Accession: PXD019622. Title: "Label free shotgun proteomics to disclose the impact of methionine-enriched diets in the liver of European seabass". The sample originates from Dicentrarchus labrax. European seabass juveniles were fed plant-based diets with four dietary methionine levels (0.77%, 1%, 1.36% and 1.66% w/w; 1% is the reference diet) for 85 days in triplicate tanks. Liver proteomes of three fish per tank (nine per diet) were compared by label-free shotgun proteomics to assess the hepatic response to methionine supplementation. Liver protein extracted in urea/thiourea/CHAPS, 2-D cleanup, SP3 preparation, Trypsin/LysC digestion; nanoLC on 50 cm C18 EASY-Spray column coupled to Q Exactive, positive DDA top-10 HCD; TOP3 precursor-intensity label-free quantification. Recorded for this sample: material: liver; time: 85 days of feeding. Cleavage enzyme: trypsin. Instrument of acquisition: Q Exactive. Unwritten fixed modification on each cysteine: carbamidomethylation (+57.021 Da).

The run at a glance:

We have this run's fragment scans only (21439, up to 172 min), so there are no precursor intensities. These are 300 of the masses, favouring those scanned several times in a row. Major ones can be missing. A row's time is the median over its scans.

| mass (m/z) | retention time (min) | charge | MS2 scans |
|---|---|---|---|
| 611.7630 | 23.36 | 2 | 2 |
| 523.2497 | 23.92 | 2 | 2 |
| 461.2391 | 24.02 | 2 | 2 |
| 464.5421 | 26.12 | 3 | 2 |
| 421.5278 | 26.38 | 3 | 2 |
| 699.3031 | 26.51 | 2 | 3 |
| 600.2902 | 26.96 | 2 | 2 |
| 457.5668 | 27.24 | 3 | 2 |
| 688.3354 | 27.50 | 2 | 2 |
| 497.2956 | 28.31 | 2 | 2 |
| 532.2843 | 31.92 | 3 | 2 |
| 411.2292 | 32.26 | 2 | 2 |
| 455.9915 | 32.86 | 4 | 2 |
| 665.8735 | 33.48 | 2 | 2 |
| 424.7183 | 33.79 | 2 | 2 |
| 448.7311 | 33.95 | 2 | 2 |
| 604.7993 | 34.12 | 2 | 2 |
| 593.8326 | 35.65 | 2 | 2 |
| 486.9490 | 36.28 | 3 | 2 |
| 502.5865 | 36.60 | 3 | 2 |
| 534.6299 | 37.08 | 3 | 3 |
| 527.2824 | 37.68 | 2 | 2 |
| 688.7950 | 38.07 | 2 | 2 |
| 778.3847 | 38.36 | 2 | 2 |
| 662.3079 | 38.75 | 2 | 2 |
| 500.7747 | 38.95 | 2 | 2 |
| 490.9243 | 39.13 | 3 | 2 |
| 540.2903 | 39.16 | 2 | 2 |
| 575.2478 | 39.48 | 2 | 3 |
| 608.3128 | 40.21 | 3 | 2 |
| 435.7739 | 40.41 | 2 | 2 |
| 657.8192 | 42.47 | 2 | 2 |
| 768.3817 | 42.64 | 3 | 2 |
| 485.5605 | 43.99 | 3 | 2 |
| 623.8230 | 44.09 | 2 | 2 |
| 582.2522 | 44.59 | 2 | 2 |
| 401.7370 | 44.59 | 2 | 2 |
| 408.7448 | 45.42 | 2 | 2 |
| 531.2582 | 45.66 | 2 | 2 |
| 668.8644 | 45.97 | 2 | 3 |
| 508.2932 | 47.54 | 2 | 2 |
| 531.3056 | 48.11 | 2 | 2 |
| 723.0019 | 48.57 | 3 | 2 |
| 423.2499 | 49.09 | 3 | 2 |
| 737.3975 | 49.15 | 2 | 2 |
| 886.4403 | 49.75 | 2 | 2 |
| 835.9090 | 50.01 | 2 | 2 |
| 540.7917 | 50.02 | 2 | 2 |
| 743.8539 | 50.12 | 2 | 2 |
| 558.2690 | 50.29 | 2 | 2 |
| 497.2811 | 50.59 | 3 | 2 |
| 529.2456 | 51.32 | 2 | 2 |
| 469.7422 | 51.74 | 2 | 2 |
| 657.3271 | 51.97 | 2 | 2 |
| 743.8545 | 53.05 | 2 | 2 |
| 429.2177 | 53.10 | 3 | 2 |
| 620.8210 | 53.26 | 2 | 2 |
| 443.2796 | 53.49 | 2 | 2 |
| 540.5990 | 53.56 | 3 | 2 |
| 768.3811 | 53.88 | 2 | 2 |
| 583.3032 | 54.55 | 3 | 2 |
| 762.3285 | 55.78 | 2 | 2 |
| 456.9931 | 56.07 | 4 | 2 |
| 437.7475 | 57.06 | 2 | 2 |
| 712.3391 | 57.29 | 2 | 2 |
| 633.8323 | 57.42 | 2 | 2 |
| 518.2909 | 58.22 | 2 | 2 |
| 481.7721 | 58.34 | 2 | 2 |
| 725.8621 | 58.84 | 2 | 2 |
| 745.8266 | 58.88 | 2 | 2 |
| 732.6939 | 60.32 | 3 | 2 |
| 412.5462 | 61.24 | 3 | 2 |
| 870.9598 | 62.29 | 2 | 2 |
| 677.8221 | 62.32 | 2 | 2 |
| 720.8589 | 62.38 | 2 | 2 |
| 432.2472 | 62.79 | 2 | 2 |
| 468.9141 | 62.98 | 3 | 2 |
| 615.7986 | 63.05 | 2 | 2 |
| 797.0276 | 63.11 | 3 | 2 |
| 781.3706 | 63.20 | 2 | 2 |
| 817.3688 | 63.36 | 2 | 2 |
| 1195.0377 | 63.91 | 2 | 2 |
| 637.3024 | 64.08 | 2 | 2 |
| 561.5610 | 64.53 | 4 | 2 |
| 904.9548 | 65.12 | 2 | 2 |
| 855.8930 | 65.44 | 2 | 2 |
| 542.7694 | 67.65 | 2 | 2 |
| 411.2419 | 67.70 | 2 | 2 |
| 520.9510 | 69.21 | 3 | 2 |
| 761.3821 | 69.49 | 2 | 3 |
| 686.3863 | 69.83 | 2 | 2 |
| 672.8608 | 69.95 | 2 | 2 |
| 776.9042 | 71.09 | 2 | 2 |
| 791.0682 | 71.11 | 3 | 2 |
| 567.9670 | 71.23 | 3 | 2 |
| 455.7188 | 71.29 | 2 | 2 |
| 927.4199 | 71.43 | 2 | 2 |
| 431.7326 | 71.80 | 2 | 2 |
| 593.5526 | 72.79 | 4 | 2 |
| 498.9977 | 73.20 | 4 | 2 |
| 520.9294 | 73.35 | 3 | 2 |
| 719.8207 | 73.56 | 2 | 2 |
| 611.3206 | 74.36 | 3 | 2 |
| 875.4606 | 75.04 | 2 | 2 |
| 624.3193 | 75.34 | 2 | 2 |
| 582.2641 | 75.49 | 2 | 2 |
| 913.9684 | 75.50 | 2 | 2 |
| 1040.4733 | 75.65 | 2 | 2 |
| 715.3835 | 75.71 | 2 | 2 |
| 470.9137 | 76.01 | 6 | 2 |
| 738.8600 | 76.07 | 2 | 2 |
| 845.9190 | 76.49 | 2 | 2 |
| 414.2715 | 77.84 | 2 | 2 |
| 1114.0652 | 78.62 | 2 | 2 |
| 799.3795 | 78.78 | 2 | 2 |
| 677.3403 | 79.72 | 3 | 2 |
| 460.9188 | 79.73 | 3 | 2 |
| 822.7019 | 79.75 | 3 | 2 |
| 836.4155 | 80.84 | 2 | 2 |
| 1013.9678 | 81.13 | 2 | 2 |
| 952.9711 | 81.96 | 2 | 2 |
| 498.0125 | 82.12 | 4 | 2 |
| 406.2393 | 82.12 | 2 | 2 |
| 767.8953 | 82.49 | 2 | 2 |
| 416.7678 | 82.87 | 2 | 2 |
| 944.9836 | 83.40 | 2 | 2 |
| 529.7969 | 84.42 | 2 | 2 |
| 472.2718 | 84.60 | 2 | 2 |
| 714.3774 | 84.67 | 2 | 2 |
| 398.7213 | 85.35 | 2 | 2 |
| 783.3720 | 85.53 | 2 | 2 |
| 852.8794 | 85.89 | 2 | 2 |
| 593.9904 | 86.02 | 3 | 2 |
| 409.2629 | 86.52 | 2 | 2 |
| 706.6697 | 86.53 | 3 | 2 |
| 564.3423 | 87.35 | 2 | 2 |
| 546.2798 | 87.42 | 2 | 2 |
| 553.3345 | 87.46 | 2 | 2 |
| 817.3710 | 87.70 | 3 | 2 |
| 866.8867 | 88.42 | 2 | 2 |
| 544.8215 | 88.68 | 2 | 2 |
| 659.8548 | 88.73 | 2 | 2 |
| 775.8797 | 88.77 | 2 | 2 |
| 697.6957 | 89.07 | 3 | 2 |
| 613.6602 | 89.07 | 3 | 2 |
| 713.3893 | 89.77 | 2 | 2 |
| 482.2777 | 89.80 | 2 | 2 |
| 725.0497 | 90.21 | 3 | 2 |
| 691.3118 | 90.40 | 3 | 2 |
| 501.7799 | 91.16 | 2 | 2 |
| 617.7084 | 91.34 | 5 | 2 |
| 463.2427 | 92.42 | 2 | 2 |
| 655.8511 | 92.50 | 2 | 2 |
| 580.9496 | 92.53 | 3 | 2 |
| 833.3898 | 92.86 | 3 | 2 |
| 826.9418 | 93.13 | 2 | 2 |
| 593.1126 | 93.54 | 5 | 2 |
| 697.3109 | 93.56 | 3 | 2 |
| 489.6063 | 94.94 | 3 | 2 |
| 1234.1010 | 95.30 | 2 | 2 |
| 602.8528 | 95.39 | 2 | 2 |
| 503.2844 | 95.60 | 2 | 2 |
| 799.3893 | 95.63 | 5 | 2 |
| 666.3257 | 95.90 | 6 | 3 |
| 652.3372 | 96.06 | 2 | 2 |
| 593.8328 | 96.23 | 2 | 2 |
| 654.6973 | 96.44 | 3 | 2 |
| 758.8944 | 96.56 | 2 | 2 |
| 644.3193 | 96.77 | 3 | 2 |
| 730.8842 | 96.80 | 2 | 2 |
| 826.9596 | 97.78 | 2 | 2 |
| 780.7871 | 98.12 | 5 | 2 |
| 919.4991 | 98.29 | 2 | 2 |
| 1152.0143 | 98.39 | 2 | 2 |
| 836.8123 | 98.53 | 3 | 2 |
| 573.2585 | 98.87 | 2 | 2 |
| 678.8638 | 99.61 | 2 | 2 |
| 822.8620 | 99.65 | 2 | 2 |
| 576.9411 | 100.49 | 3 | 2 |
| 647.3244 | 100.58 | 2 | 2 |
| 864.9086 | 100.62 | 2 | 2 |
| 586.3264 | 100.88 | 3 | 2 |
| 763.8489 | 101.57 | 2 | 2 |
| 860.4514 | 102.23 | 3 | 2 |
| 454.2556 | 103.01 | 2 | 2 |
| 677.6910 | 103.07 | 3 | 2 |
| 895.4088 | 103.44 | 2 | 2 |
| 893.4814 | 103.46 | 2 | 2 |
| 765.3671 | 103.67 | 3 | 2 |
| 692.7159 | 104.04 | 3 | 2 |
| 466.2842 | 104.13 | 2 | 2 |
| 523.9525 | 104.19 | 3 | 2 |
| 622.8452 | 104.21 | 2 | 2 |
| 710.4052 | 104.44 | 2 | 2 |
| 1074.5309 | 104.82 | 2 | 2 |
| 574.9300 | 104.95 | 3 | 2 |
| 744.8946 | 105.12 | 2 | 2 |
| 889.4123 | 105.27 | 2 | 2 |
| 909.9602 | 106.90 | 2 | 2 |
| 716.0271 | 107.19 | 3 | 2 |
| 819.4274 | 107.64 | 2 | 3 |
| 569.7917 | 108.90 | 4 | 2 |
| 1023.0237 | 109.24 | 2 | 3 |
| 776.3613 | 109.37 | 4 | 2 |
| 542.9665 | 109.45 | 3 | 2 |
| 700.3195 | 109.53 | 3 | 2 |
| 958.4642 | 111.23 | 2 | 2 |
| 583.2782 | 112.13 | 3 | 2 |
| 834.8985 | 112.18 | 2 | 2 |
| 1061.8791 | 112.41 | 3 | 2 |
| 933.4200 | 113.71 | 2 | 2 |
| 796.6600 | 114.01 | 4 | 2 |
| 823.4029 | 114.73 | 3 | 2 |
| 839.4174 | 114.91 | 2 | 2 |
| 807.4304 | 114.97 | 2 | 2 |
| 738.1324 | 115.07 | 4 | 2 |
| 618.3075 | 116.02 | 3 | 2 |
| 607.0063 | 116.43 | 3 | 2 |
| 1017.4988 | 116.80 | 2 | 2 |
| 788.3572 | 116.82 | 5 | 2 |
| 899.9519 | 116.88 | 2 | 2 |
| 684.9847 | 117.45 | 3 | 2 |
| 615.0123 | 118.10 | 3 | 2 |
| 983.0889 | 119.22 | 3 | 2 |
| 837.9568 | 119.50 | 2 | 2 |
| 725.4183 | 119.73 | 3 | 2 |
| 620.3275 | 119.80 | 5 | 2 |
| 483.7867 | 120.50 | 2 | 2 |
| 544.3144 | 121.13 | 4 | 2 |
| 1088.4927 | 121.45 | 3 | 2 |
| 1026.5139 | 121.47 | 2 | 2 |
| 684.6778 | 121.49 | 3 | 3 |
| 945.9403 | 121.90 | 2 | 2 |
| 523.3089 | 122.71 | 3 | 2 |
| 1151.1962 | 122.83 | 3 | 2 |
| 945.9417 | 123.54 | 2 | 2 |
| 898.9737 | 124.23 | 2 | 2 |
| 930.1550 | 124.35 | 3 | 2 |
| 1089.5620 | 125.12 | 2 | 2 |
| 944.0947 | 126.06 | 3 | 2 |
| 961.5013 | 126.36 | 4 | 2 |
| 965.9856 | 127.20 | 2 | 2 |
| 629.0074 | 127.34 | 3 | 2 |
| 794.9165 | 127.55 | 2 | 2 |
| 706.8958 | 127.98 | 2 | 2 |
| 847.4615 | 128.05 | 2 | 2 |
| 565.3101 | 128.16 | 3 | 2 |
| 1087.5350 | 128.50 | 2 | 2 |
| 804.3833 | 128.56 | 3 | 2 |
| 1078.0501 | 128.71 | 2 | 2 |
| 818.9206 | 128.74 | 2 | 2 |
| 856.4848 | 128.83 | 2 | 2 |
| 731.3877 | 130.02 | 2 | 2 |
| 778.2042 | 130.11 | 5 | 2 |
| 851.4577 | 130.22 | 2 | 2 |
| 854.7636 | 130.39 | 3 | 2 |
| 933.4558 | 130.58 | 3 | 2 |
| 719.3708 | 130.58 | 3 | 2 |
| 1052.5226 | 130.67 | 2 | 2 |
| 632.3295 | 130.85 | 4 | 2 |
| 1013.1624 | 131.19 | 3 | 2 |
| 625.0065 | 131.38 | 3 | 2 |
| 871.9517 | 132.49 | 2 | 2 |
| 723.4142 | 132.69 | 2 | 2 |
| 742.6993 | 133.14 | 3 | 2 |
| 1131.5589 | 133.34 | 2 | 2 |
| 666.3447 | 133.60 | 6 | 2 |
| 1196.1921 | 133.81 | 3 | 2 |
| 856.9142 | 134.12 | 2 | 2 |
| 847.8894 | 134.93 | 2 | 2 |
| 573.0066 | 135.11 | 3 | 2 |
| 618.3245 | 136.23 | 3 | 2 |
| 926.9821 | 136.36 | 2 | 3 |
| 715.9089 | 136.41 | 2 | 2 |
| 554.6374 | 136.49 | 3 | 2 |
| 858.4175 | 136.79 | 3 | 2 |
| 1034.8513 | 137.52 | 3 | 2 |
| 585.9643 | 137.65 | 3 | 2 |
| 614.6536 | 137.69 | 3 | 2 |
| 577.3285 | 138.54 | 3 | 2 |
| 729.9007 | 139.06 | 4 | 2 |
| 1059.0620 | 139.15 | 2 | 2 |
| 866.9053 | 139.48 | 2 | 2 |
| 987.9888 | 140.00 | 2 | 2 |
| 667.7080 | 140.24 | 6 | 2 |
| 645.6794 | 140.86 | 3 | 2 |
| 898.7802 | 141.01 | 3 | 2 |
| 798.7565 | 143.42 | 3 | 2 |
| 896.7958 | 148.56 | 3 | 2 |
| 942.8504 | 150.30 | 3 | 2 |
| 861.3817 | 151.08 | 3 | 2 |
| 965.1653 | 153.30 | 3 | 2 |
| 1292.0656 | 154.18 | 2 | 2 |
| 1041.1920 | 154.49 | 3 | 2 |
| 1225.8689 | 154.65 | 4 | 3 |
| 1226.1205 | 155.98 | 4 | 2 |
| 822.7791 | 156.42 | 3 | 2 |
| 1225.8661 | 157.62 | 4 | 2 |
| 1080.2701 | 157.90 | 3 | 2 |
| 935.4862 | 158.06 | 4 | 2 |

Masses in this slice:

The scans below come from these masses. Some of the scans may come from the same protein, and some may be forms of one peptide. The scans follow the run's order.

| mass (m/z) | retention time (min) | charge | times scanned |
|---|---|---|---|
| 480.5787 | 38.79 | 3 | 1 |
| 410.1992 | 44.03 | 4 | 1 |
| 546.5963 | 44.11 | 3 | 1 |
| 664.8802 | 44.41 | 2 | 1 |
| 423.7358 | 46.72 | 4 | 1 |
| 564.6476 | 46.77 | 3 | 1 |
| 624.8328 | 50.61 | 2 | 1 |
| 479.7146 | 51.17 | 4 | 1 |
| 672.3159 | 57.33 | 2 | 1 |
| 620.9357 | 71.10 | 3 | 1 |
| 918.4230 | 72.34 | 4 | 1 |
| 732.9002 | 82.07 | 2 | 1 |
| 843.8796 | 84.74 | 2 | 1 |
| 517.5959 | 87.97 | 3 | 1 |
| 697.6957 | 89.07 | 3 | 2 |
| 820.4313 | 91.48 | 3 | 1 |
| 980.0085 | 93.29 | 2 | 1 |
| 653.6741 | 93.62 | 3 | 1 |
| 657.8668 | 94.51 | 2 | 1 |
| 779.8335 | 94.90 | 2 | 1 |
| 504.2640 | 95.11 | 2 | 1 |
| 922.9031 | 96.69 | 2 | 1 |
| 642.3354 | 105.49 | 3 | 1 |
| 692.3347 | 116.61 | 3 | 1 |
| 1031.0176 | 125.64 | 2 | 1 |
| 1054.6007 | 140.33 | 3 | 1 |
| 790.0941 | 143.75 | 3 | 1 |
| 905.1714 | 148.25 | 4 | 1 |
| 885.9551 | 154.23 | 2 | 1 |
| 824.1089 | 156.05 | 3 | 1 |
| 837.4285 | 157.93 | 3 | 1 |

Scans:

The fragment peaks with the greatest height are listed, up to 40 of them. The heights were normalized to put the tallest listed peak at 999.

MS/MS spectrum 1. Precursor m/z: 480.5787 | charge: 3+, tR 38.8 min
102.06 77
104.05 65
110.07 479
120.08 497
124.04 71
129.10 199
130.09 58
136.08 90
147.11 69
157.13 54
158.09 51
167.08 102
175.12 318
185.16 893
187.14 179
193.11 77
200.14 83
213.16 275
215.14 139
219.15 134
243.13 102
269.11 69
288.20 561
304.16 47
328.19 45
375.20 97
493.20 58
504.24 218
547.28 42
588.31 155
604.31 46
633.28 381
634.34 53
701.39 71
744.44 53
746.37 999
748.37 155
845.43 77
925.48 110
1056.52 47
Peptide call: FVHMSHLNADIR (confidence 99%)
Protein: NADH dehydrogenase [ubiquinone] 1 alpha subcomplex subunit 9, mitochondrial (ndufa9a, A0A8C4H288)
Fragment ions:
* 288.20 = y2
* 120.08 = immonium F
* 110.07 = immonium H
* 175.12 = y1
* 588.31 = y5
* 219.15 = a2
* 925.48 = y8
* 701.39 = y6
* 104.05 = immonium M
* 493.20 = int(HMSH)
* 158.09 = y1-NH3
* 1056.52 = y9
Probable second peptide in the scan: LVIEEAER/2 at m/z 479.76, with b2 213.16, y2 304.16, y3 375.20, y4 504.24, y5 633.28, y6 746.37, y7 845.43

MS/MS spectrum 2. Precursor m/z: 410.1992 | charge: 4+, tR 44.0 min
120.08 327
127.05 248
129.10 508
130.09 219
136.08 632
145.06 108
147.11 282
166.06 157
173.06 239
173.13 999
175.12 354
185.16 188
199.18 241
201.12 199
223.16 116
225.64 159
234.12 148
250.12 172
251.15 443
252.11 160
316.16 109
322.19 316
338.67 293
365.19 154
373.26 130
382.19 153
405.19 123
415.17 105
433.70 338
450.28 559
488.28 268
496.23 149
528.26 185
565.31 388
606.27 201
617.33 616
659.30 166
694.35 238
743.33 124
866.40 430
Peptide call: MLHNYIGDEDFRK (confidence 99%)
Protein: Aminopeptidase (npepps, A0A8C4HLJ7)
Fragment ions:
* 136.08 = immonium Y
* 450.28 = y3
* 129.10 = y1-H2O
* 251.15 = int(LH)
* 866.40 = y7
* 565.31 = y4
* 433.70 = y7^2+
* 120.08 = immonium F
* 338.67 = y5-H2O^2+
* 147.11 = y1
* 173.06 = int(GD)
* 694.35 = y5
* 130.09 = y1-NH3
* 528.26 = int(LHNY)
* 659.30 = b5
* 252.11 = int(HN)
* 225.64 = y3^2+
* 365.19 = int(LHN)
* 382.19 = b3
* 496.23 = b4
* 405.19 = y6^2+
* 223.16 = int(LH-CO)
* 145.06 = int(GD-CO)
* 415.17 = int(HNY)

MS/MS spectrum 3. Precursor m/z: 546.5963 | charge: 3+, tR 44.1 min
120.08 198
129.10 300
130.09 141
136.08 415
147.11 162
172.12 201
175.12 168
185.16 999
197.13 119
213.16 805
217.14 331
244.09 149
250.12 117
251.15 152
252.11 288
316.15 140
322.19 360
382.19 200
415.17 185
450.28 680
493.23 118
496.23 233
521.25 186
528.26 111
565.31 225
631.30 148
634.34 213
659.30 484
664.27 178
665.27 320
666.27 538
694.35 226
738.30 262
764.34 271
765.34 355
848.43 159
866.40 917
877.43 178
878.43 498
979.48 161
The same neutral mass as scan 2, in a different charge state and at about the same time. The peaks in common include scan 2's b3, b4, b5, y1, y3, y4, y5 and y7.
Peptide call: MLHNYIGDEDFRK (confidence 99%)
Protein: Aminopeptidase (npepps, A0A8C4HLJ7)
Fragment ions:
* 866.40 = y7
* 450.28 = y3
* 659.30 = b5
* 136.08 = immonium Y
* 217.14 = a2
* 129.10 = y1-H2O
* 496.23 = b4
* 694.35 = y5
* 565.31 = y4
* 382.19 = b3
* 120.08 = immonium F
* 415.17 = int(HNY)
* 147.11 = y1
* 979.48 = y8
* 631.30 = a5
* 130.09 = y1-NH3
* 528.26 = int(LHNY)

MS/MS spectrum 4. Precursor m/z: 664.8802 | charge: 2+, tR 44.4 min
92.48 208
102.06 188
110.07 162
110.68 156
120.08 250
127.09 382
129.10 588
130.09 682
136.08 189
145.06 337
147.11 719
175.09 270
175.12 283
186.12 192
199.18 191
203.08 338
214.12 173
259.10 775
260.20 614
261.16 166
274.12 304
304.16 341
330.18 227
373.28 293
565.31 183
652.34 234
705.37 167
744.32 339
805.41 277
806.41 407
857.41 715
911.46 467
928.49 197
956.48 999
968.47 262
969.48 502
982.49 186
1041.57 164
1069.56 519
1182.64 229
Peptide call: NREQESIVLLK (confidence 99%)
Protein: Intersectin-1 (itsn1, A0A8C4GZX9)
Fragment ions:
* 956.48 = b8
* 147.11 = y1
* 857.41 = b7
* 130.09 = y1-NH3
* 260.20 = y2
* 129.10 = y1-H2O
* 1069.56 = b9
* 744.32 = b6
* 373.28 = y3
* 1182.64 = b10
* 928.49 = a8
* 102.06 = immonium E
* 1041.57 = a9

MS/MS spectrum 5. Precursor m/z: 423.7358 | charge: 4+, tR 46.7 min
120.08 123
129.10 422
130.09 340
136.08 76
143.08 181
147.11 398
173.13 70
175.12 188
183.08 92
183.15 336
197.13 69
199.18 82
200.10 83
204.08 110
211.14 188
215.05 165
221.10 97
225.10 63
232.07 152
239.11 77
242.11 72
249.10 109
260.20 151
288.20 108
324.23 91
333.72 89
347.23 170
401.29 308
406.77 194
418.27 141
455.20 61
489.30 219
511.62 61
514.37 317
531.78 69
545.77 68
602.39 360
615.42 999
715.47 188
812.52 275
Peptide call: AAQHTFSHPLLAASLK (confidence 99%)
Protein: Transducin beta-like protein 2 (A0A8C4F1F4)
Fragment ions:
* 129.10 = y1-H2O
* 147.11 = y1
* 602.39 = y6
* 130.09 = y1-NH3
* 812.52 = y8
* 489.30 = y5
* 406.77 = y8^2+
* 715.47 = y7
* 143.08 = b2
* 347.23 = y3
* 260.20 = y2
* 418.27 = y4
* 120.08 = immonium F
* 324.23 = int(PLL)
* 545.77 = b10^2+

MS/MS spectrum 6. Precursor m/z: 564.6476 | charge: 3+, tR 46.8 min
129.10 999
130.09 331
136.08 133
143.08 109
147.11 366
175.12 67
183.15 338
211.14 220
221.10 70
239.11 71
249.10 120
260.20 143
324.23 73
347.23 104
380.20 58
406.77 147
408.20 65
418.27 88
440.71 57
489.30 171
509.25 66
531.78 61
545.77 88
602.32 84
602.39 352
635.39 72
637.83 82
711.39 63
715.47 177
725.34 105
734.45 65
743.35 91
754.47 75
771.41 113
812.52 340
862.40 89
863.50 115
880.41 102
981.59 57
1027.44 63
The same neutral mass as scan 5, in a different charge state and at about the same time. Shared peaks include scan 5's y2, y3, y4, y5, y6, y7, y8 and y8^2+.
Peptide call: AAQHTFSHPLLAASLK (confidence 99%)
Protein: Transducin beta-like protein 2 (A0A8C4F1F4)
Fragment ions:
* 129.10 = y1-H2O
* 147.11 = y1
* 602.39 = y6
* 812.52 = y8
* 183.15 = int(PL-CO)
* 130.09 = y1-NH3
* 211.14 = int(PL)
* 715.47 = y7
* 489.30 = y5
* 406.77 = y8^2+
* 260.20 = y2
* 143.08 = b2
* 725.34 = b7-H2O
* 347.23 = y3
* 880.41 = b8
* 743.35 = b7
* 862.40 = b8-H2O
* 418.27 = y4
* 545.77 = b10^2+
* 602.32 = b11^2+
* 637.83 = b12^2+
* 324.23 = int(PLL)
* 239.11 = int(HT)
* 221.10 = int(HT-H2O)
* 509.25 = b5
* 408.20 = b4
* 711.39 = y13^2+
* 380.20 = a4
* 440.71 = b8^2+

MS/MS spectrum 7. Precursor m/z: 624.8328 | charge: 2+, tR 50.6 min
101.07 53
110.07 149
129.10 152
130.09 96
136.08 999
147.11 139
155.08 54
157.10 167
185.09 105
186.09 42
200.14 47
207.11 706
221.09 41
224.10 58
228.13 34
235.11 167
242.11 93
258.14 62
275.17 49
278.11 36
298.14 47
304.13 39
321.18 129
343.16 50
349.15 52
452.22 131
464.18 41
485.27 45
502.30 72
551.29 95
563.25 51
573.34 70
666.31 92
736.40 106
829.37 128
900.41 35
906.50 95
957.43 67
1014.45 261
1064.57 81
Peptide call: SPGTGLYANLQK (confidence 99%)
Protein: NAD-dependent protein deacetylase (sirt2, A0A8C4I2M0)
Fragment ions:
* 136.08 = immonium Y
* 157.10 = a2
* 129.10 = y1-H2O
* 147.11 = y1
* 736.40 = y6
* 185.09 = b2
* 130.09 = y1-NH3
* 906.50 = y8
* 242.11 = b3
* 1064.57 = y10
* 502.30 = y4
* 573.34 = y5
* 258.14 = y2-NH3
* 224.10 = b3-H2O
* 155.08 = int(PG)
* 101.07 = immonium Q
* 343.16 = b4
* 275.17 = y2
* 200.14 = int(NL-CO)
* 485.27 = y4-NH3
* 186.09 = int(AN)
* 228.13 = int(NL)
Probable second peptide in the scan: AYGGAYDVMSSK/2 at m/z 624.78, with b2 235.11, y3 321.18, b4 349.15, y4 452.22, y5 551.29, y6 666.31, y7 829.37, y8 900.41, y9 957.43, y10 1014.45

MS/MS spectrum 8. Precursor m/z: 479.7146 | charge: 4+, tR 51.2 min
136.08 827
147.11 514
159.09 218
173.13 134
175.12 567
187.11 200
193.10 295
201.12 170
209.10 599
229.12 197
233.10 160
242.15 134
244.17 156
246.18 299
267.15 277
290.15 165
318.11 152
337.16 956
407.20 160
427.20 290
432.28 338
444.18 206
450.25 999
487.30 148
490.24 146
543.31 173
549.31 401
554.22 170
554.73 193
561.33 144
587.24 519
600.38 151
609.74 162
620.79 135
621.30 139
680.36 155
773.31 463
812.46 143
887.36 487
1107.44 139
Peptide call: none found

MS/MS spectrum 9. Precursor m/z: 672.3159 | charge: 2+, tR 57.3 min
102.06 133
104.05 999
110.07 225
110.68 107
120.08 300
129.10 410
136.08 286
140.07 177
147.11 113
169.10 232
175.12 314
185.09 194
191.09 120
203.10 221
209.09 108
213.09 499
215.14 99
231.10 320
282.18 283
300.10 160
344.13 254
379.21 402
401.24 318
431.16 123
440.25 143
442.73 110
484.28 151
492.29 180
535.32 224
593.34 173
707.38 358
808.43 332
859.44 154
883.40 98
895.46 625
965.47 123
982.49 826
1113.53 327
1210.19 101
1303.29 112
Peptide call: ETMSSTNTLGFR (confidence 99%)
Protein: Kinase (itpka, A0A8P4GF08)
Fragment ions:
* 104.05 = immonium M
* 982.49 = y9
* 895.46 = y8
* 213.09 = b2-H2O
* 379.21 = y3
* 707.38 = y6
* 808.43 = y7
* 1113.53 = y10
* 231.10 = b2
* 175.12 = y1
* 120.08 = immonium F
* 344.13 = b3-H2O
* 203.10 = a2
* 492.29 = y4
* 593.34 = y5
* 102.06 = a1
* 965.47 = y9-NH3
* 431.16 = b4-H2O
* 215.14 = int(TL)

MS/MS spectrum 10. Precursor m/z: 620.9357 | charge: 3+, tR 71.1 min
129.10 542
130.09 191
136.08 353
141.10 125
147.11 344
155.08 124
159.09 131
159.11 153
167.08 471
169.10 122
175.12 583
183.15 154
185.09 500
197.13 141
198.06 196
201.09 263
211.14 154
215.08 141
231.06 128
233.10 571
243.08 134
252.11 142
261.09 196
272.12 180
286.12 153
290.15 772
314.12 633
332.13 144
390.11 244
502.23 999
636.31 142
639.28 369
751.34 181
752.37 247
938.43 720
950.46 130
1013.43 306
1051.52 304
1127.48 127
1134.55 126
Peptide call: EMAAEMM[Oxidation]IGELHPDDR (confidence 50%); EMAAEM[Oxidation]MIGELHPDDR (confidence 50%)
Protein: Cytochrome b5 (cyb5a, A0A8C4NQ54)
Fragment ions under the best match:
* 502.23 = y4
* 290.15 = y2
* 938.43 = y8
* 314.12 = b3-H2O
* 175.12 = y1
* 233.10 = a2
* 639.28 = y5
* 1051.52 = y9
* 201.09 = int(AE)
* 752.37 = y6
* 261.09 = b2
* 272.12 = int(AAE)
* 332.13 = b3
* 243.08 = b2-H2O
* 231.06 = int(DD)
* 1134.55 = y10-CH4SO

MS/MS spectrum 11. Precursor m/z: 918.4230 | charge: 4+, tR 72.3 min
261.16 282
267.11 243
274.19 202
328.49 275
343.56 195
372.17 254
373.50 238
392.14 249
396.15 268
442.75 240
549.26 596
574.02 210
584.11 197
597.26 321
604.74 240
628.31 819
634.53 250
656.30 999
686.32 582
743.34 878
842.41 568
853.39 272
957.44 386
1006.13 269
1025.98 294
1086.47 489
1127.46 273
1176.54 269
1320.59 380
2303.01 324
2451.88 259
Peptide call: FLEEHPGGEEVLREQAGGNATESFEDVGHSTDAR (confidence 90%)
Protein: Cytochrome b5 (cyb5a, A0A8C4NQ54)
Fragment ions:
* 656.30 = b5
* 743.34 = y7
* 628.31 = a5
* 549.26 = y5
* 686.32 = y6
* 842.41 = y8
* 1086.47 = y10
* 957.44 = y9
* 1320.59 = y12
* 261.16 = b2
* 853.39 = y32^4+
* 396.15 = int(EEH)
* 372.17 = y7^2+
* 392.14 = int(FED)
* 267.11 = int(EH)

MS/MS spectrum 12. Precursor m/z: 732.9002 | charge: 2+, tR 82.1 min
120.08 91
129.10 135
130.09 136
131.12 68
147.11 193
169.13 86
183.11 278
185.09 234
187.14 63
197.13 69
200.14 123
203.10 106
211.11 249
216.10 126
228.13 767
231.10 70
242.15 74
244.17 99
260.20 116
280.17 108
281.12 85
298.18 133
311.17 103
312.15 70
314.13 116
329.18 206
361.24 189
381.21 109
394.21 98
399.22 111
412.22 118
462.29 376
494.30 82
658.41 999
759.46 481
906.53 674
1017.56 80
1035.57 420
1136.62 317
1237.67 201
Peptide call: LNTTEFTPVTTLK (confidence 99%)
Protein: Cytochrome b5 (cyb5a, A0A8C4NQ54)
Fragment ions:
* 658.41 = y6
* 228.13 = b2
* 906.53 = y8
* 759.46 = y7
* 1035.57 = y9
* 462.29 = y4
* 1136.62 = y10
* 211.11 = b2-NH3
* 185.09 = int(TT-H2O)
* 329.18 = b3
* 1237.67 = y11
* 147.11 = y1
* 361.24 = y3
* 130.09 = y1-NH3
* 129.10 = y1-H2O
* 298.18 = int(TPV)
* 216.10 = int(NT)
* 200.14 = a2
* 412.22 = b4-H2O
* 260.20 = y2
* 399.22 = int(TPVT)
* 280.17 = int(TPV-H2O)
* 203.10 = int(TT)
* 311.17 = b3-H2O
* 120.08 = immonium F
* 169.13 = int(PV-CO)
* 1017.56 = y9-H2O
* 312.15 = b3-NH3
* 231.10 = int(TE)
* 197.13 = int(PV)

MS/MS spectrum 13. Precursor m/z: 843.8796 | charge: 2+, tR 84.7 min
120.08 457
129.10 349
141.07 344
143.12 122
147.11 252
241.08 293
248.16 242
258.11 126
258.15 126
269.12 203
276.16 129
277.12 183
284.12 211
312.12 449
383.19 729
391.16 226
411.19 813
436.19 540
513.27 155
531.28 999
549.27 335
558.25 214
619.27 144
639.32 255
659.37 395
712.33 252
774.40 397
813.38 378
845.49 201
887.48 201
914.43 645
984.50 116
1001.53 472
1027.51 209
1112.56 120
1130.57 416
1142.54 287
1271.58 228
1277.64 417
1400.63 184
Peptide call: GTQEEDLTTYLCEK (confidence 99%)
Protein: Protein canopy homolog 3 (cnpy3, A0A8P4GFC1)
Fragment ions:
* 914.43 = y7
* 436.19 = y3
* 813.38 = y6
* 129.10 = y1-H2O
* 141.07 = b2-H2O
* 549.27 = y4
* 1142.54 = y9
* 712.33 = y5
* 147.11 = y1
* 1271.58 = y10
* 1027.51 = y8
* 269.12 = b3-H2O
* 1400.63 = y11
* 276.16 = y2
* 258.15 = y2-H2O

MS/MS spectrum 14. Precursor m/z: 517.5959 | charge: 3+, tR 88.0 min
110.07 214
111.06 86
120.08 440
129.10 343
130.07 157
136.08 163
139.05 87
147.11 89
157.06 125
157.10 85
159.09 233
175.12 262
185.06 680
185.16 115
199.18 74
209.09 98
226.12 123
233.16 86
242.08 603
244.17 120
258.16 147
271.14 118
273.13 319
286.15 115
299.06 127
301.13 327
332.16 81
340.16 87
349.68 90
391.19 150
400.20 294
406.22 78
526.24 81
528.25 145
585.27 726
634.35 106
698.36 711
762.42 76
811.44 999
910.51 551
Peptide call: GVDGQQLLYLDSDK (confidence 80%)
Protein: Neurabin-1 (ppp1r9ala, A0A8C4IZK9), if the peptide is right
Fragment ions:
* 811.44 = b8
* 585.27 = b6
* 698.36 = b7
* 129.10 = a2
* 136.08 = immonium Y
* 147.11 = y1
* 157.10 = b2

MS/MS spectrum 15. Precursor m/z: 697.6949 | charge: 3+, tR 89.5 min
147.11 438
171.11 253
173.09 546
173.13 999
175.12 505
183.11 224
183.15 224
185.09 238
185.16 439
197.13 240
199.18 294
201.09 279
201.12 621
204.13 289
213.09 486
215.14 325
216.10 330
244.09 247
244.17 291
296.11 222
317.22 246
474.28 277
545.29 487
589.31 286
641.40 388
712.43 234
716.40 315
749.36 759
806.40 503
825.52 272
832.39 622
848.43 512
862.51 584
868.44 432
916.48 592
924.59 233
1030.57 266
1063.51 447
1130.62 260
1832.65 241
Peptide call: no reliable match

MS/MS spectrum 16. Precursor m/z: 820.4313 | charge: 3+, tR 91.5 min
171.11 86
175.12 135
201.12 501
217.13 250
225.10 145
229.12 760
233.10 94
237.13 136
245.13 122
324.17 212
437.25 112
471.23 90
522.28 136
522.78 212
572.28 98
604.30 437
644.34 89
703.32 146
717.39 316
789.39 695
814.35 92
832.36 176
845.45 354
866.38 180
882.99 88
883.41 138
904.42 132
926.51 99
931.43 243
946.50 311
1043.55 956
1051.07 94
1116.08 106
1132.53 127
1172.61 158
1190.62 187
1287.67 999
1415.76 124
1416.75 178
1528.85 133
Peptide call: VEMTFSHVLKPFPTQITQAER (confidence 99%)
Protein: Dolichyl-diphosphooligosaccharide--protein glycosyltransferase subunit 1 (rpn1, A0A8C4HS16)
Fragment ions:
* 1287.67 = y11
* 1043.55 = y9
* 229.12 = b2
* 201.12 = a2
* 604.30 = y5
* 845.45 = y7
* 717.39 = y6
* 946.50 = y8
* 217.13 = int(PF-CO)
* 931.43 = b8
* 324.17 = int(SHV)
* 1190.62 = y10
* 832.36 = b7
* 1172.61 = b10
* 225.10 = int(SH)
* 522.28 = y9^2+
* 237.13 = int(HV)
* 175.12 = y1
* 1528.85 = y13
* 1415.76 = y12
* 245.13 = int(PF)
* 437.25 = int(SHVL)
* 1116.08 = y19^2+
* 926.51 = y16^2+
* 233.10 = int(MT)
* 814.35 = b7-H2O
* 471.23 = int(FSHV)
* 644.34 = y11^2+
* 882.99 = y15^2+

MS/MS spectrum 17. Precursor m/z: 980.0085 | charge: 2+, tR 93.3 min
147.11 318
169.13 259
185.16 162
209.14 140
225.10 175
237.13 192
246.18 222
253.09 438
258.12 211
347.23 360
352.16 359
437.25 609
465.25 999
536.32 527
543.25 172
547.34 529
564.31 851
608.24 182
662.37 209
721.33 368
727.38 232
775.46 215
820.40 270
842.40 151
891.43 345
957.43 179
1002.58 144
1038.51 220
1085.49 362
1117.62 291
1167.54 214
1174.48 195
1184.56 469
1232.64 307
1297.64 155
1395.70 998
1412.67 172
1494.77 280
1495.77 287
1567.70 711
Peptide call: LVDHVYDDQVIDSLTVK (confidence 99%)
Protein: Dolichyl-diphosphooligosaccharide--protein glycosyltransferase subunit 1 (rpn1, A0A8C4HS16)
Fragment ions:
* 465.25 = b4
* 1395.70 = y12
* 564.31 = b5
* 437.25 = a4
* 547.34 = y5
* 536.32 = a5
* 1184.56 = b10
* 253.09 = int(DH)
* 1085.49 = b9
* 347.23 = y3
* 352.16 = int(VDH)
* 147.11 = y1
* 1232.64 = y11
* 1117.62 = y10
* 1495.77 = y13 isotope
* 1494.77 = y13
* 727.38 = b6
* 246.18 = y2
* 775.46 = y7
* 662.37 = y6
* 237.13 = int(HV)
* 957.43 = b8
* 225.10 = int(DH-CO)
* 543.25 = b9^2+
* 1412.67 = b12
* 185.16 = a2
* 1297.64 = b11
* 842.40 = b7
* 1002.58 = y9
* 209.14 = int(HV-CO)

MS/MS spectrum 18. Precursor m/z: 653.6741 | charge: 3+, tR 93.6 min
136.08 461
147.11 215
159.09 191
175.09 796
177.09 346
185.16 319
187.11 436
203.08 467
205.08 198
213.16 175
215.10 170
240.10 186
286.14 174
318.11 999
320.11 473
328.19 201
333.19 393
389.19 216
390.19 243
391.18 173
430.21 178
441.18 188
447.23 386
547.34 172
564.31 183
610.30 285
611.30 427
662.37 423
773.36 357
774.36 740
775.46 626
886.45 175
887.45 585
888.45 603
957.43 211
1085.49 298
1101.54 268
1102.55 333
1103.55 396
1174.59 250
The same neutral mass as scan 17, at another charge and at about the same time. Shared peaks include scan 17's b5, b8, b9, y1, y5, y6 and y7.
Peptide call: LVDHVYDDQVIDSLTVK (confidence 99%)
Protein: Dolichyl-diphosphooligosaccharide--protein glycosyltransferase subunit 1 (rpn1, A0A8C4HS16)
Fragment ions:
* 775.46 = y7
* 136.08 = immonium Y
* 662.37 = y6
* 447.23 = b4-H2O
* 185.16 = a2
* 1085.49 = b9
* 147.11 = y1
* 957.43 = b8
* 328.19 = b3
* 564.31 = b5
* 213.16 = b2
* 547.34 = y5

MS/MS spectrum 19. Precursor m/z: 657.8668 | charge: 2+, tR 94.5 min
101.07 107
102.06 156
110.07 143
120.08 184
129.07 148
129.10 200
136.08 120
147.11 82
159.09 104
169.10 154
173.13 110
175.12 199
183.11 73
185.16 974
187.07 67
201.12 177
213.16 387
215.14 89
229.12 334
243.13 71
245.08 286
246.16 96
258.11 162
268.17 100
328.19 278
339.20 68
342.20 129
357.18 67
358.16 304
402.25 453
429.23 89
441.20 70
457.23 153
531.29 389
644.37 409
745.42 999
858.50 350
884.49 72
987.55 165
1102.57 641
Peptide call: VLDELTLEGVAR (confidence 99%)
Protein: NAD-dependent protein deacetylase (sirt2, A0A8C4I2M0)
Fragment ions:
* 745.42 = y7
* 185.16 = a2
* 1102.57 = y10
* 402.25 = y4
* 644.37 = y6
* 531.29 = y5
* 213.16 = b2
* 858.50 = y8
* 229.12 = int(LD)
* 358.16 = int(LDE)
* 245.08 = int(DE)
* 328.19 = b3
* 175.12 = y1
* 201.12 = int(LD-CO)
* 987.55 = y9
* 102.06 = immonium E
* 457.23 = b4
* 246.16 = y2
* 429.23 = a4
* 215.14 = int(LT)
* 243.13 = int(EL)
* 357.18 = int(EGVA)
* 187.07 = int(EG)

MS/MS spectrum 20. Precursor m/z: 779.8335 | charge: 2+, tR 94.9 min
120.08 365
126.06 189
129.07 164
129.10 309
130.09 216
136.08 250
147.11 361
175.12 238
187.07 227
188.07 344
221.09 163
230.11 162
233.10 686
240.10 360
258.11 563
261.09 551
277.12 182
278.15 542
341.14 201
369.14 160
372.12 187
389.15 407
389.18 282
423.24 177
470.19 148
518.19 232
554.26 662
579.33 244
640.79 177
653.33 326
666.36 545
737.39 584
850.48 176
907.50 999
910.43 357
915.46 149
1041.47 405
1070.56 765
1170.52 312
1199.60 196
Peptide call: MEQEMEQVFEMK (confidence 99%)
Protein: Septin (LOC127358032, A0A8C4GPC4)
Fragment ions:
* 233.10 = a2
* 554.26 = y4
* 258.11 = int(EQ)
* 261.09 = b2
* 278.15 = y2
* 389.15 = b3
* 1041.47 = y8
* 120.08 = immonium F
* 147.11 = y1
* 240.10 = int(EQ-H2O)
* 910.43 = y7
* 653.33 = y5
* 1170.52 = y9
* 129.10 = y1-H2O
* 389.18 = y3-H2O
* 518.19 = b4
* 130.09 = y1-NH3
* 372.12 = b3-NH3
* 277.12 = int(FE)
* 640.79 = y10-H2O^2+
* 230.11 = int(EQ-CO)

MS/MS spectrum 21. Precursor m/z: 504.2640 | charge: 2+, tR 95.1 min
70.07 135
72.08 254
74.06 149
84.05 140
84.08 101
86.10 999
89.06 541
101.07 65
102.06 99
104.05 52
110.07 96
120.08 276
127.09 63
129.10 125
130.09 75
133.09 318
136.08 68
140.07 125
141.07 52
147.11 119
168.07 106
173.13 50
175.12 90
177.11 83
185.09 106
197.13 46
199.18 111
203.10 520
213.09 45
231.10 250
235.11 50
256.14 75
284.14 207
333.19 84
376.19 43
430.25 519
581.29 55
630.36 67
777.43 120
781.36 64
Peptide call: TEFSIPWK (confidence 99%)
Protein: Interferon regulatory factor 3 (IRF3, E6ZH22)
Fragment ions:
* 86.10 = immonium L/I
* 203.10 = a2
* 430.25 = y3
* 120.08 = immonium F
* 231.10 = b2
* 284.14 = int(PW)
* 74.06 = a1
* 84.05 = immonium E-H2O
* 70.07 = immonium P
* 129.10 = y1-H2O
* 777.43 = y6
* 147.11 = y1
* 84.08 = immonium K-NH3
* 102.06 = immonium E
* 333.19 = y2
* 130.09 = y1-NH3
* 256.14 = int(PW-CO)
* 630.36 = y5
* 235.11 = int(FS)
* 213.09 = b2-H2O

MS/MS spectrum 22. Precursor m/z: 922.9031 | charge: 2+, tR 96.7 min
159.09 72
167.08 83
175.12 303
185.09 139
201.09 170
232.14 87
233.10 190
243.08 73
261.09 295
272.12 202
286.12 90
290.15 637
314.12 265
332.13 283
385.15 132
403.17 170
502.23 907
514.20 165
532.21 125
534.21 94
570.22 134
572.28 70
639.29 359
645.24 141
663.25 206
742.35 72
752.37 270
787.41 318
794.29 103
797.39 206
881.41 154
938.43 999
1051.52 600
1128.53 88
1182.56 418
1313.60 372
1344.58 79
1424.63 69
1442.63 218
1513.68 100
Peptide call: EMAAEMMIGELHPDDR (confidence 99%)
Protein: Cytochrome b5 (cyb5a, A0A8C4NQ54)
Fragment ions:
* 938.43 = y8
* 502.23 = y4
* 290.15 = y2
* 1051.52 = y9
* 1182.56 = y10
* 1313.60 = y11
* 639.29 = y5
* 175.12 = y1
* 261.09 = b2
* 332.13 = b3
* 752.37 = y6
* 314.12 = b3-H2O
* 1442.63 = y12
* 663.25 = b6
* 272.12 = int(AAE)
* 233.10 = a2
* 201.09 = int(AE)
* 403.17 = b4
* 514.20 = b5-H2O
* 881.41 = y7
* 645.24 = b6-H2O
* 385.15 = b4-H2O
* 532.21 = b5
* 794.29 = b7
* 1513.68 = y13
* 243.08 = b2-H2O
* 1424.63 = y12-H2O

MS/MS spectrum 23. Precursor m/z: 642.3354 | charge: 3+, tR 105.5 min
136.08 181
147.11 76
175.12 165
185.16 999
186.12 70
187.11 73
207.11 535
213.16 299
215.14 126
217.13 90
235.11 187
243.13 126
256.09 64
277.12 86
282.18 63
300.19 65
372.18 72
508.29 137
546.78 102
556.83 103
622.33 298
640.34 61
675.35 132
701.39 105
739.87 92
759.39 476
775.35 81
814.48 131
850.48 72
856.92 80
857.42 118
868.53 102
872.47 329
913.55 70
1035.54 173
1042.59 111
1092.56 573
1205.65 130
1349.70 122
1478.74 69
Peptide call: LVSFEGSLGYLHNGLYR (confidence 99%)
Protein: Si:ch211-117n7.6 (si:ch211-117n7.7, A0A8P4KLV3)
Fragment ions:
* 185.16 = a2
* 1092.56 = y9
* 207.11 = int(SF-CO)
* 759.39 = y6
* 872.47 = y7
* 213.16 = b2
* 622.33 = y5
* 235.11 = int(SF)
* 136.08 = immonium Y
* 1035.54 = y8
* 175.12 = y1
* 508.29 = y4
* 675.35 = y12^2+
* 1205.65 = y10
* 1349.70 = y12
* 857.42 = y15^2+ isotope
* 546.78 = y9^2+
* 739.87 = y13^2+
* 277.12 = int(FE)
* 856.92 = y15^2+
* 187.11 = int(VS)
* 1478.74 = y13
* 300.19 = b3
* 282.18 = b3-H2O

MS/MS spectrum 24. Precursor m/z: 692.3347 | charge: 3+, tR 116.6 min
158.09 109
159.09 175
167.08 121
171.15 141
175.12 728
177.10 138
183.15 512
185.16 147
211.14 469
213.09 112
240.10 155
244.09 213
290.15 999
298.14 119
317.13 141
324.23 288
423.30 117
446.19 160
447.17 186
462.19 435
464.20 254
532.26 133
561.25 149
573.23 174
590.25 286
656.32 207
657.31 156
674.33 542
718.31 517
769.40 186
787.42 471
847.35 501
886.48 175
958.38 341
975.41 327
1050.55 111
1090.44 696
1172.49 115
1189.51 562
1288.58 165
Peptide call: QMGFPIIVVDQEQQGDDR (confidence 99%)
Protein: Aminopeptidase (npepps, A0A8C4HLJ7)
Fragment ions:
* 290.15 = y2
* 175.12 = y1
* 1090.44 = y9
* 1189.51 = y10
* 674.33 = b6
* 718.31 = y6
* 183.15 = int(PI-CO)
* 847.35 = y7
* 787.42 = b7
* 211.14 = int(PI)
* 462.19 = y4
* 958.38 = y8-NH3
* 975.41 = y8
* 324.23 = int(PII)
* 590.25 = y5
* 464.20 = b4
* 244.09 = int(DQ)
* 656.32 = b6-H2O
* 769.40 = b7-H2O
* 447.17 = b4-NH3
* 886.48 = b8
* 573.23 = y5-NH3
* 1288.58 = y11
* 446.19 = b4-H2O
* 561.25 = b5
* 317.13 = b3
* 423.30 = int(PIIV)
* 1172.49 = y10-NH3
* 158.09 = y1-NH3

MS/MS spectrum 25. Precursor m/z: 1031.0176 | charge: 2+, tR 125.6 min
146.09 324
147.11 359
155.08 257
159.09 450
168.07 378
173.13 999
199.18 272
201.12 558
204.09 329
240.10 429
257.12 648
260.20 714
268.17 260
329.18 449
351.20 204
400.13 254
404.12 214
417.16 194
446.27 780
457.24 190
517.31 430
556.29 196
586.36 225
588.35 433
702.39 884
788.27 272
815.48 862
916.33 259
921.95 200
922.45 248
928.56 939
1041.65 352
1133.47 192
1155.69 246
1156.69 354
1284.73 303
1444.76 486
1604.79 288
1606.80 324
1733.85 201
Peptide call: TVQQCCENILLNAAWLK (confidence 99%)
Protein: Aminopeptidase (npepps, A0A8C4HLJ7)
Fragment ions:
* 173.13 = a2
* 928.56 = y8
* 702.39 = y6
* 815.48 = y7
* 446.27 = y3
* 260.20 = y2
* 257.12 = int(QQ)
* 201.12 = b2
* 1444.76 = y12
* 159.09 = immonium W
* 329.18 = b3
* 588.35 = y5
* 517.31 = y4
* 147.11 = y1
* 1041.65 = y9
* 1284.73 = y11
* 1604.79 = y13
* 922.45 = y15-NH3^2+
* 1155.69 = y10
* 404.12 = int(CEN)
* 921.95 = y15-H2O^2+
* 417.16 = int(QQC)
* 1133.47 = b9
* 457.24 = b4

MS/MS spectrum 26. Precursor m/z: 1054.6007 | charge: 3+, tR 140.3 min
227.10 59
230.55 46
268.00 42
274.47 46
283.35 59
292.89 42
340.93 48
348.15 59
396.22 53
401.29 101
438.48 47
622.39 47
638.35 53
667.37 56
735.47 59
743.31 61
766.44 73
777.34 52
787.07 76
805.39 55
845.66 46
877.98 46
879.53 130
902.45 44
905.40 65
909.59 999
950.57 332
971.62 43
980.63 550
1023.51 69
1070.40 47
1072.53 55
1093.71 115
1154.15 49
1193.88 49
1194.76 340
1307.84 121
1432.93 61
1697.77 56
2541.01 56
Peptide call: KPEIAQVIAPYSATGAEQLTLAPGQLILIR (confidence 90%)
Protein: Intersectin-1 (itsn1, A0A8C4GZX9)
Fragment ions:
* 909.59 = y8
* 980.63 = y9
* 1194.76 = y11
* 950.57 = b9
* 879.53 = b8
* 1307.84 = y12
* 1093.71 = y10
* 401.29 = y3
* 766.44 = b7
* 348.15 = int(PYS)
* 227.10 = int(PE)
* 667.37 = b6
* 396.22 = int(PGQL)
* 638.35 = int(PEIAQV)

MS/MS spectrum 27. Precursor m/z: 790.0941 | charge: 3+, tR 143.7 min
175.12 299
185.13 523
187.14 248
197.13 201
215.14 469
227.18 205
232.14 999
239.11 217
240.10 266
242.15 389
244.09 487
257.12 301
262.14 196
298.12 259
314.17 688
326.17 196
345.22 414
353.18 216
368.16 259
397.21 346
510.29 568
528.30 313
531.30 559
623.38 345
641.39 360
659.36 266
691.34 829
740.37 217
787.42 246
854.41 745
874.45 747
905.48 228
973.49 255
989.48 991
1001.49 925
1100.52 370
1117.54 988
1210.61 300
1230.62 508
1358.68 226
Peptide call: IAEITLLQQQLQDSQQWLGR (confidence 99%)
Protein: Intersectin-1 (itsn1, A0A8C4GZX9)
Fragment ions:
* 232.14 = y2
* 989.48 = y8
* 1117.54 = y9
* 874.45 = y7
* 314.17 = b3
* 510.29 = b5-H2O
* 531.30 = y4
* 185.13 = b2
* 1230.62 = y10
* 244.09 = int(QD)
* 215.14 = int(IT)
* 345.22 = y3
* 242.15 = int(LQ)
* 1100.52 = y9-NH3
* 641.39 = b6
* 623.38 = b6-H2O
* 528.30 = b5
* 257.12 = int(QQ)
* 175.12 = y1
* 659.36 = y5
* 187.14 = int(IT-CO)
* 787.42 = y6
* 1358.68 = y11
* 227.18 = int(LL)
* 197.13 = int(IT-H2O)

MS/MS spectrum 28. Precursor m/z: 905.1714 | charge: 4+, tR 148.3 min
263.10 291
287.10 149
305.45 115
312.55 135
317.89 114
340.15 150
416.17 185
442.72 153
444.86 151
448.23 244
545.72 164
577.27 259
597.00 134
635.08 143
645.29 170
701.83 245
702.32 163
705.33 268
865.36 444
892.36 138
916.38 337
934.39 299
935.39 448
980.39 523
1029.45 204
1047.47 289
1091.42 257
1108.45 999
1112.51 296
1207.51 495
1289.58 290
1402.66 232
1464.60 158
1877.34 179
Peptide call: unknown

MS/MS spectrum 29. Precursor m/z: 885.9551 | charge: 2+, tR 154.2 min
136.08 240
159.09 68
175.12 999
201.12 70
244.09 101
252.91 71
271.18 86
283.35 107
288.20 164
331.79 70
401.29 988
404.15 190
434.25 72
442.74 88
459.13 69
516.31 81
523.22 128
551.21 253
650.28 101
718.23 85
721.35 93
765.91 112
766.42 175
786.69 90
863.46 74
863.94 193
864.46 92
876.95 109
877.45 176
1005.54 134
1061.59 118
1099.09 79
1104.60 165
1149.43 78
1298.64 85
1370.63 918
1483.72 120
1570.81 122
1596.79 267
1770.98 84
Peptide call: no reliable match

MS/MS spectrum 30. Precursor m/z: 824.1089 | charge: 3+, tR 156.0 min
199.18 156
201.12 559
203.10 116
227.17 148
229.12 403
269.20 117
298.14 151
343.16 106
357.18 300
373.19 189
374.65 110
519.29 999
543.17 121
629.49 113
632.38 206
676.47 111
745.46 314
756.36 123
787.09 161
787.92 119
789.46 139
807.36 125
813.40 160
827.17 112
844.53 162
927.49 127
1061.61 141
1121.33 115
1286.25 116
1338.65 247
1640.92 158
Peptide call: DIAGLDEVINELQDTVILPFQK (confidence 90%)
Protein: Outer mitochondrial transmembrane helix translocase (A0A8C4NS35)
Fragment ions:
* 519.29 = y4
* 201.12 = a2
* 229.12 = b2
* 745.46 = y6
* 357.18 = b4
* 632.38 = y5
* 373.19 = int(PFQ)
* 844.53 = y7
* 813.40 = b8
* 199.18 = int(IL-CO)
* 227.17 = int(IL)

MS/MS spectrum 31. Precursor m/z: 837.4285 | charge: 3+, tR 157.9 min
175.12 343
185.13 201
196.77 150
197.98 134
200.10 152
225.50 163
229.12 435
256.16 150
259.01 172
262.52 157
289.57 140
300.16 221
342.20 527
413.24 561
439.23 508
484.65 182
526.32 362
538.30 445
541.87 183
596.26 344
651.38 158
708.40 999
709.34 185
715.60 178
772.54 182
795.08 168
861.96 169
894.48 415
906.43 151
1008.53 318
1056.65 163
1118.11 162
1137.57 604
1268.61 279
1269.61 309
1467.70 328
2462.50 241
Peptide call: IDLIAIADFAAGAMENWGLVTYR (confidence 98%)
Protein: Aminopeptidase (npepps, A0A8C4HLJ7)
Fragment ions:
* 708.40 = y6
* 1137.57 = y9
* 413.24 = int(DLIA)
* 342.20 = b3
* 439.23 = y3
* 538.30 = y4
* 229.12 = b2
* 894.48 = y7
* 526.32 = b5
* 175.12 = y1
* 1467.70 = y13
* 1008.53 = y8
* 1269.61 = y10 isotope
* 1268.61 = y10
* 300.16 = int(IAD)
* 185.13 = int(IA)
* 651.38 = y5
* 200.10 = int(AAG)
* 256.16 = int(AIA)

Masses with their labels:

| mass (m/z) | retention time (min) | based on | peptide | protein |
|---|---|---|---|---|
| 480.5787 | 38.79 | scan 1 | FVHMSHLNADIR | ndufa9a |
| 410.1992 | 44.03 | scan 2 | MLHNYIGDEDFRK | npepps |
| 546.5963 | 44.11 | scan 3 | MLHNYIGDEDFRK | npepps |
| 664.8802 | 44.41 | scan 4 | NREQESIVLLK | itsn1 |
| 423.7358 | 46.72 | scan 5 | AAQHTFSHPLLAASLK | Transducin beta-like protein 2 (A0A8C4F1F4) |
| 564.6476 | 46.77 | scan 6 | AAQHTFSHPLLAASLK | Transducin beta-like protein 2 (A0A8C4F1F4) |
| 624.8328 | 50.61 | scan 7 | SPGTGLYANLQK | sirt2 |
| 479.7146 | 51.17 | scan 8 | not assigned | - |
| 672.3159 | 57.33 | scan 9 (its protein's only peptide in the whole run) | ETMSSTNTLGFR | itpka (rests on one peptide) |
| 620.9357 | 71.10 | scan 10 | EMAAEMM[Oxidation]IGELHPDDR (site uncertain) | cyb5a |
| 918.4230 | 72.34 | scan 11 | FLEEHPGGEEVLREQAGGNATESFEDVGHSTDAR | cyb5a |
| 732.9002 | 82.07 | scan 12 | LNTTEFTPVTTLK | cyb5a |
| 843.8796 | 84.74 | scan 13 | GTQEEDLTTYLCEK | cnpy3 |
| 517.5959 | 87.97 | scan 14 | GVDGQQLLYLDSDK (uncertain) | ppp1r9ala, if the peptide is right |
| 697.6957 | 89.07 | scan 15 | not assigned | - |
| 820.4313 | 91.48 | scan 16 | VEMTFSHVLKPFPTQITQAER | rpn1 |
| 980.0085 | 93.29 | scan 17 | LVDHVYDDQVIDSLTVK | rpn1 |
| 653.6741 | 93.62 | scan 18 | LVDHVYDDQVIDSLTVK | rpn1 |
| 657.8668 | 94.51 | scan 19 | VLDELTLEGVAR | sirt2 |
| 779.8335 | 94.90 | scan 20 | MEQEMEQVFEMK | Septin (A0A8C4GPC4) |
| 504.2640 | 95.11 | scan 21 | TEFSIPWK | IRF3 |
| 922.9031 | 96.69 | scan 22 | EMAAEMMIGELHPDDR | cyb5a |
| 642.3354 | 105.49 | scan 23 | LVSFEGSLGYLHNGLYR | si:ch211-117n7.7 |
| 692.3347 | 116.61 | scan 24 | QMGFPIIVVDQEQQGDDR | npepps |
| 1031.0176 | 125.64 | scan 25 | TVQQCCENILLNAAWLK | npepps |
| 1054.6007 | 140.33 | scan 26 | KPEIAQVIAPYSATGAEQLTLAPGQLILIR | itsn1 |
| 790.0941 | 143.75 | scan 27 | IAEITLLQQQLQDSQQWLGR | itsn1 |
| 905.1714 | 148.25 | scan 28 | not assigned | - |
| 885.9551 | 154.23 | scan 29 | not assigned | - |
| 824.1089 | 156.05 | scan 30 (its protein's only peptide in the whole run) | DIAGLDEVINELQDTVILPFQK | Outer mitochondrial transmembrane helix translocase (A0A8C4NS35) (rests on one peptide) |
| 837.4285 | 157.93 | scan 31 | IDLIAIADFAAGAMENWGLVTYR | npepps |

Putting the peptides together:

- Scans 2, 3, 24, 25 and 31: 4 peptides of Aminopeptidase (npepps, A0A8C4HLJ7). These scans cover residues 307-329, 449-461, 502-519 and 885-901 of its 919 residues.
- Scans 4, 26 and 27: 3 peptides of Intersectin-1 (itsn1, A0A8C4GZX9). These scans cover residues 458-468, 517-536 and 1145-1174 of its 1794 residues.
- Scans 7 and 19: 2 peptides of NAD-dependent protein deacetylase (sirt2, A0A8C4I2M0). These scans cover residues 57-68 and 97-108 of its 382 residues.
- Scans 10, 11, 12 and 22: 3 peptides of Cytochrome b5 (cyb5a, A0A8C4NQ54). These scans cover residues 42-91 and 94-106 of its 137 residues.
- Scans 16, 17 and 18: 2 peptides of Dolichyl-diphosphooligosaccharide--protein glycosyltransferase subunit 1 (rpn1, A0A8C4HS16). These scans cover residues 128-148 and 352-368 of its 604 residues.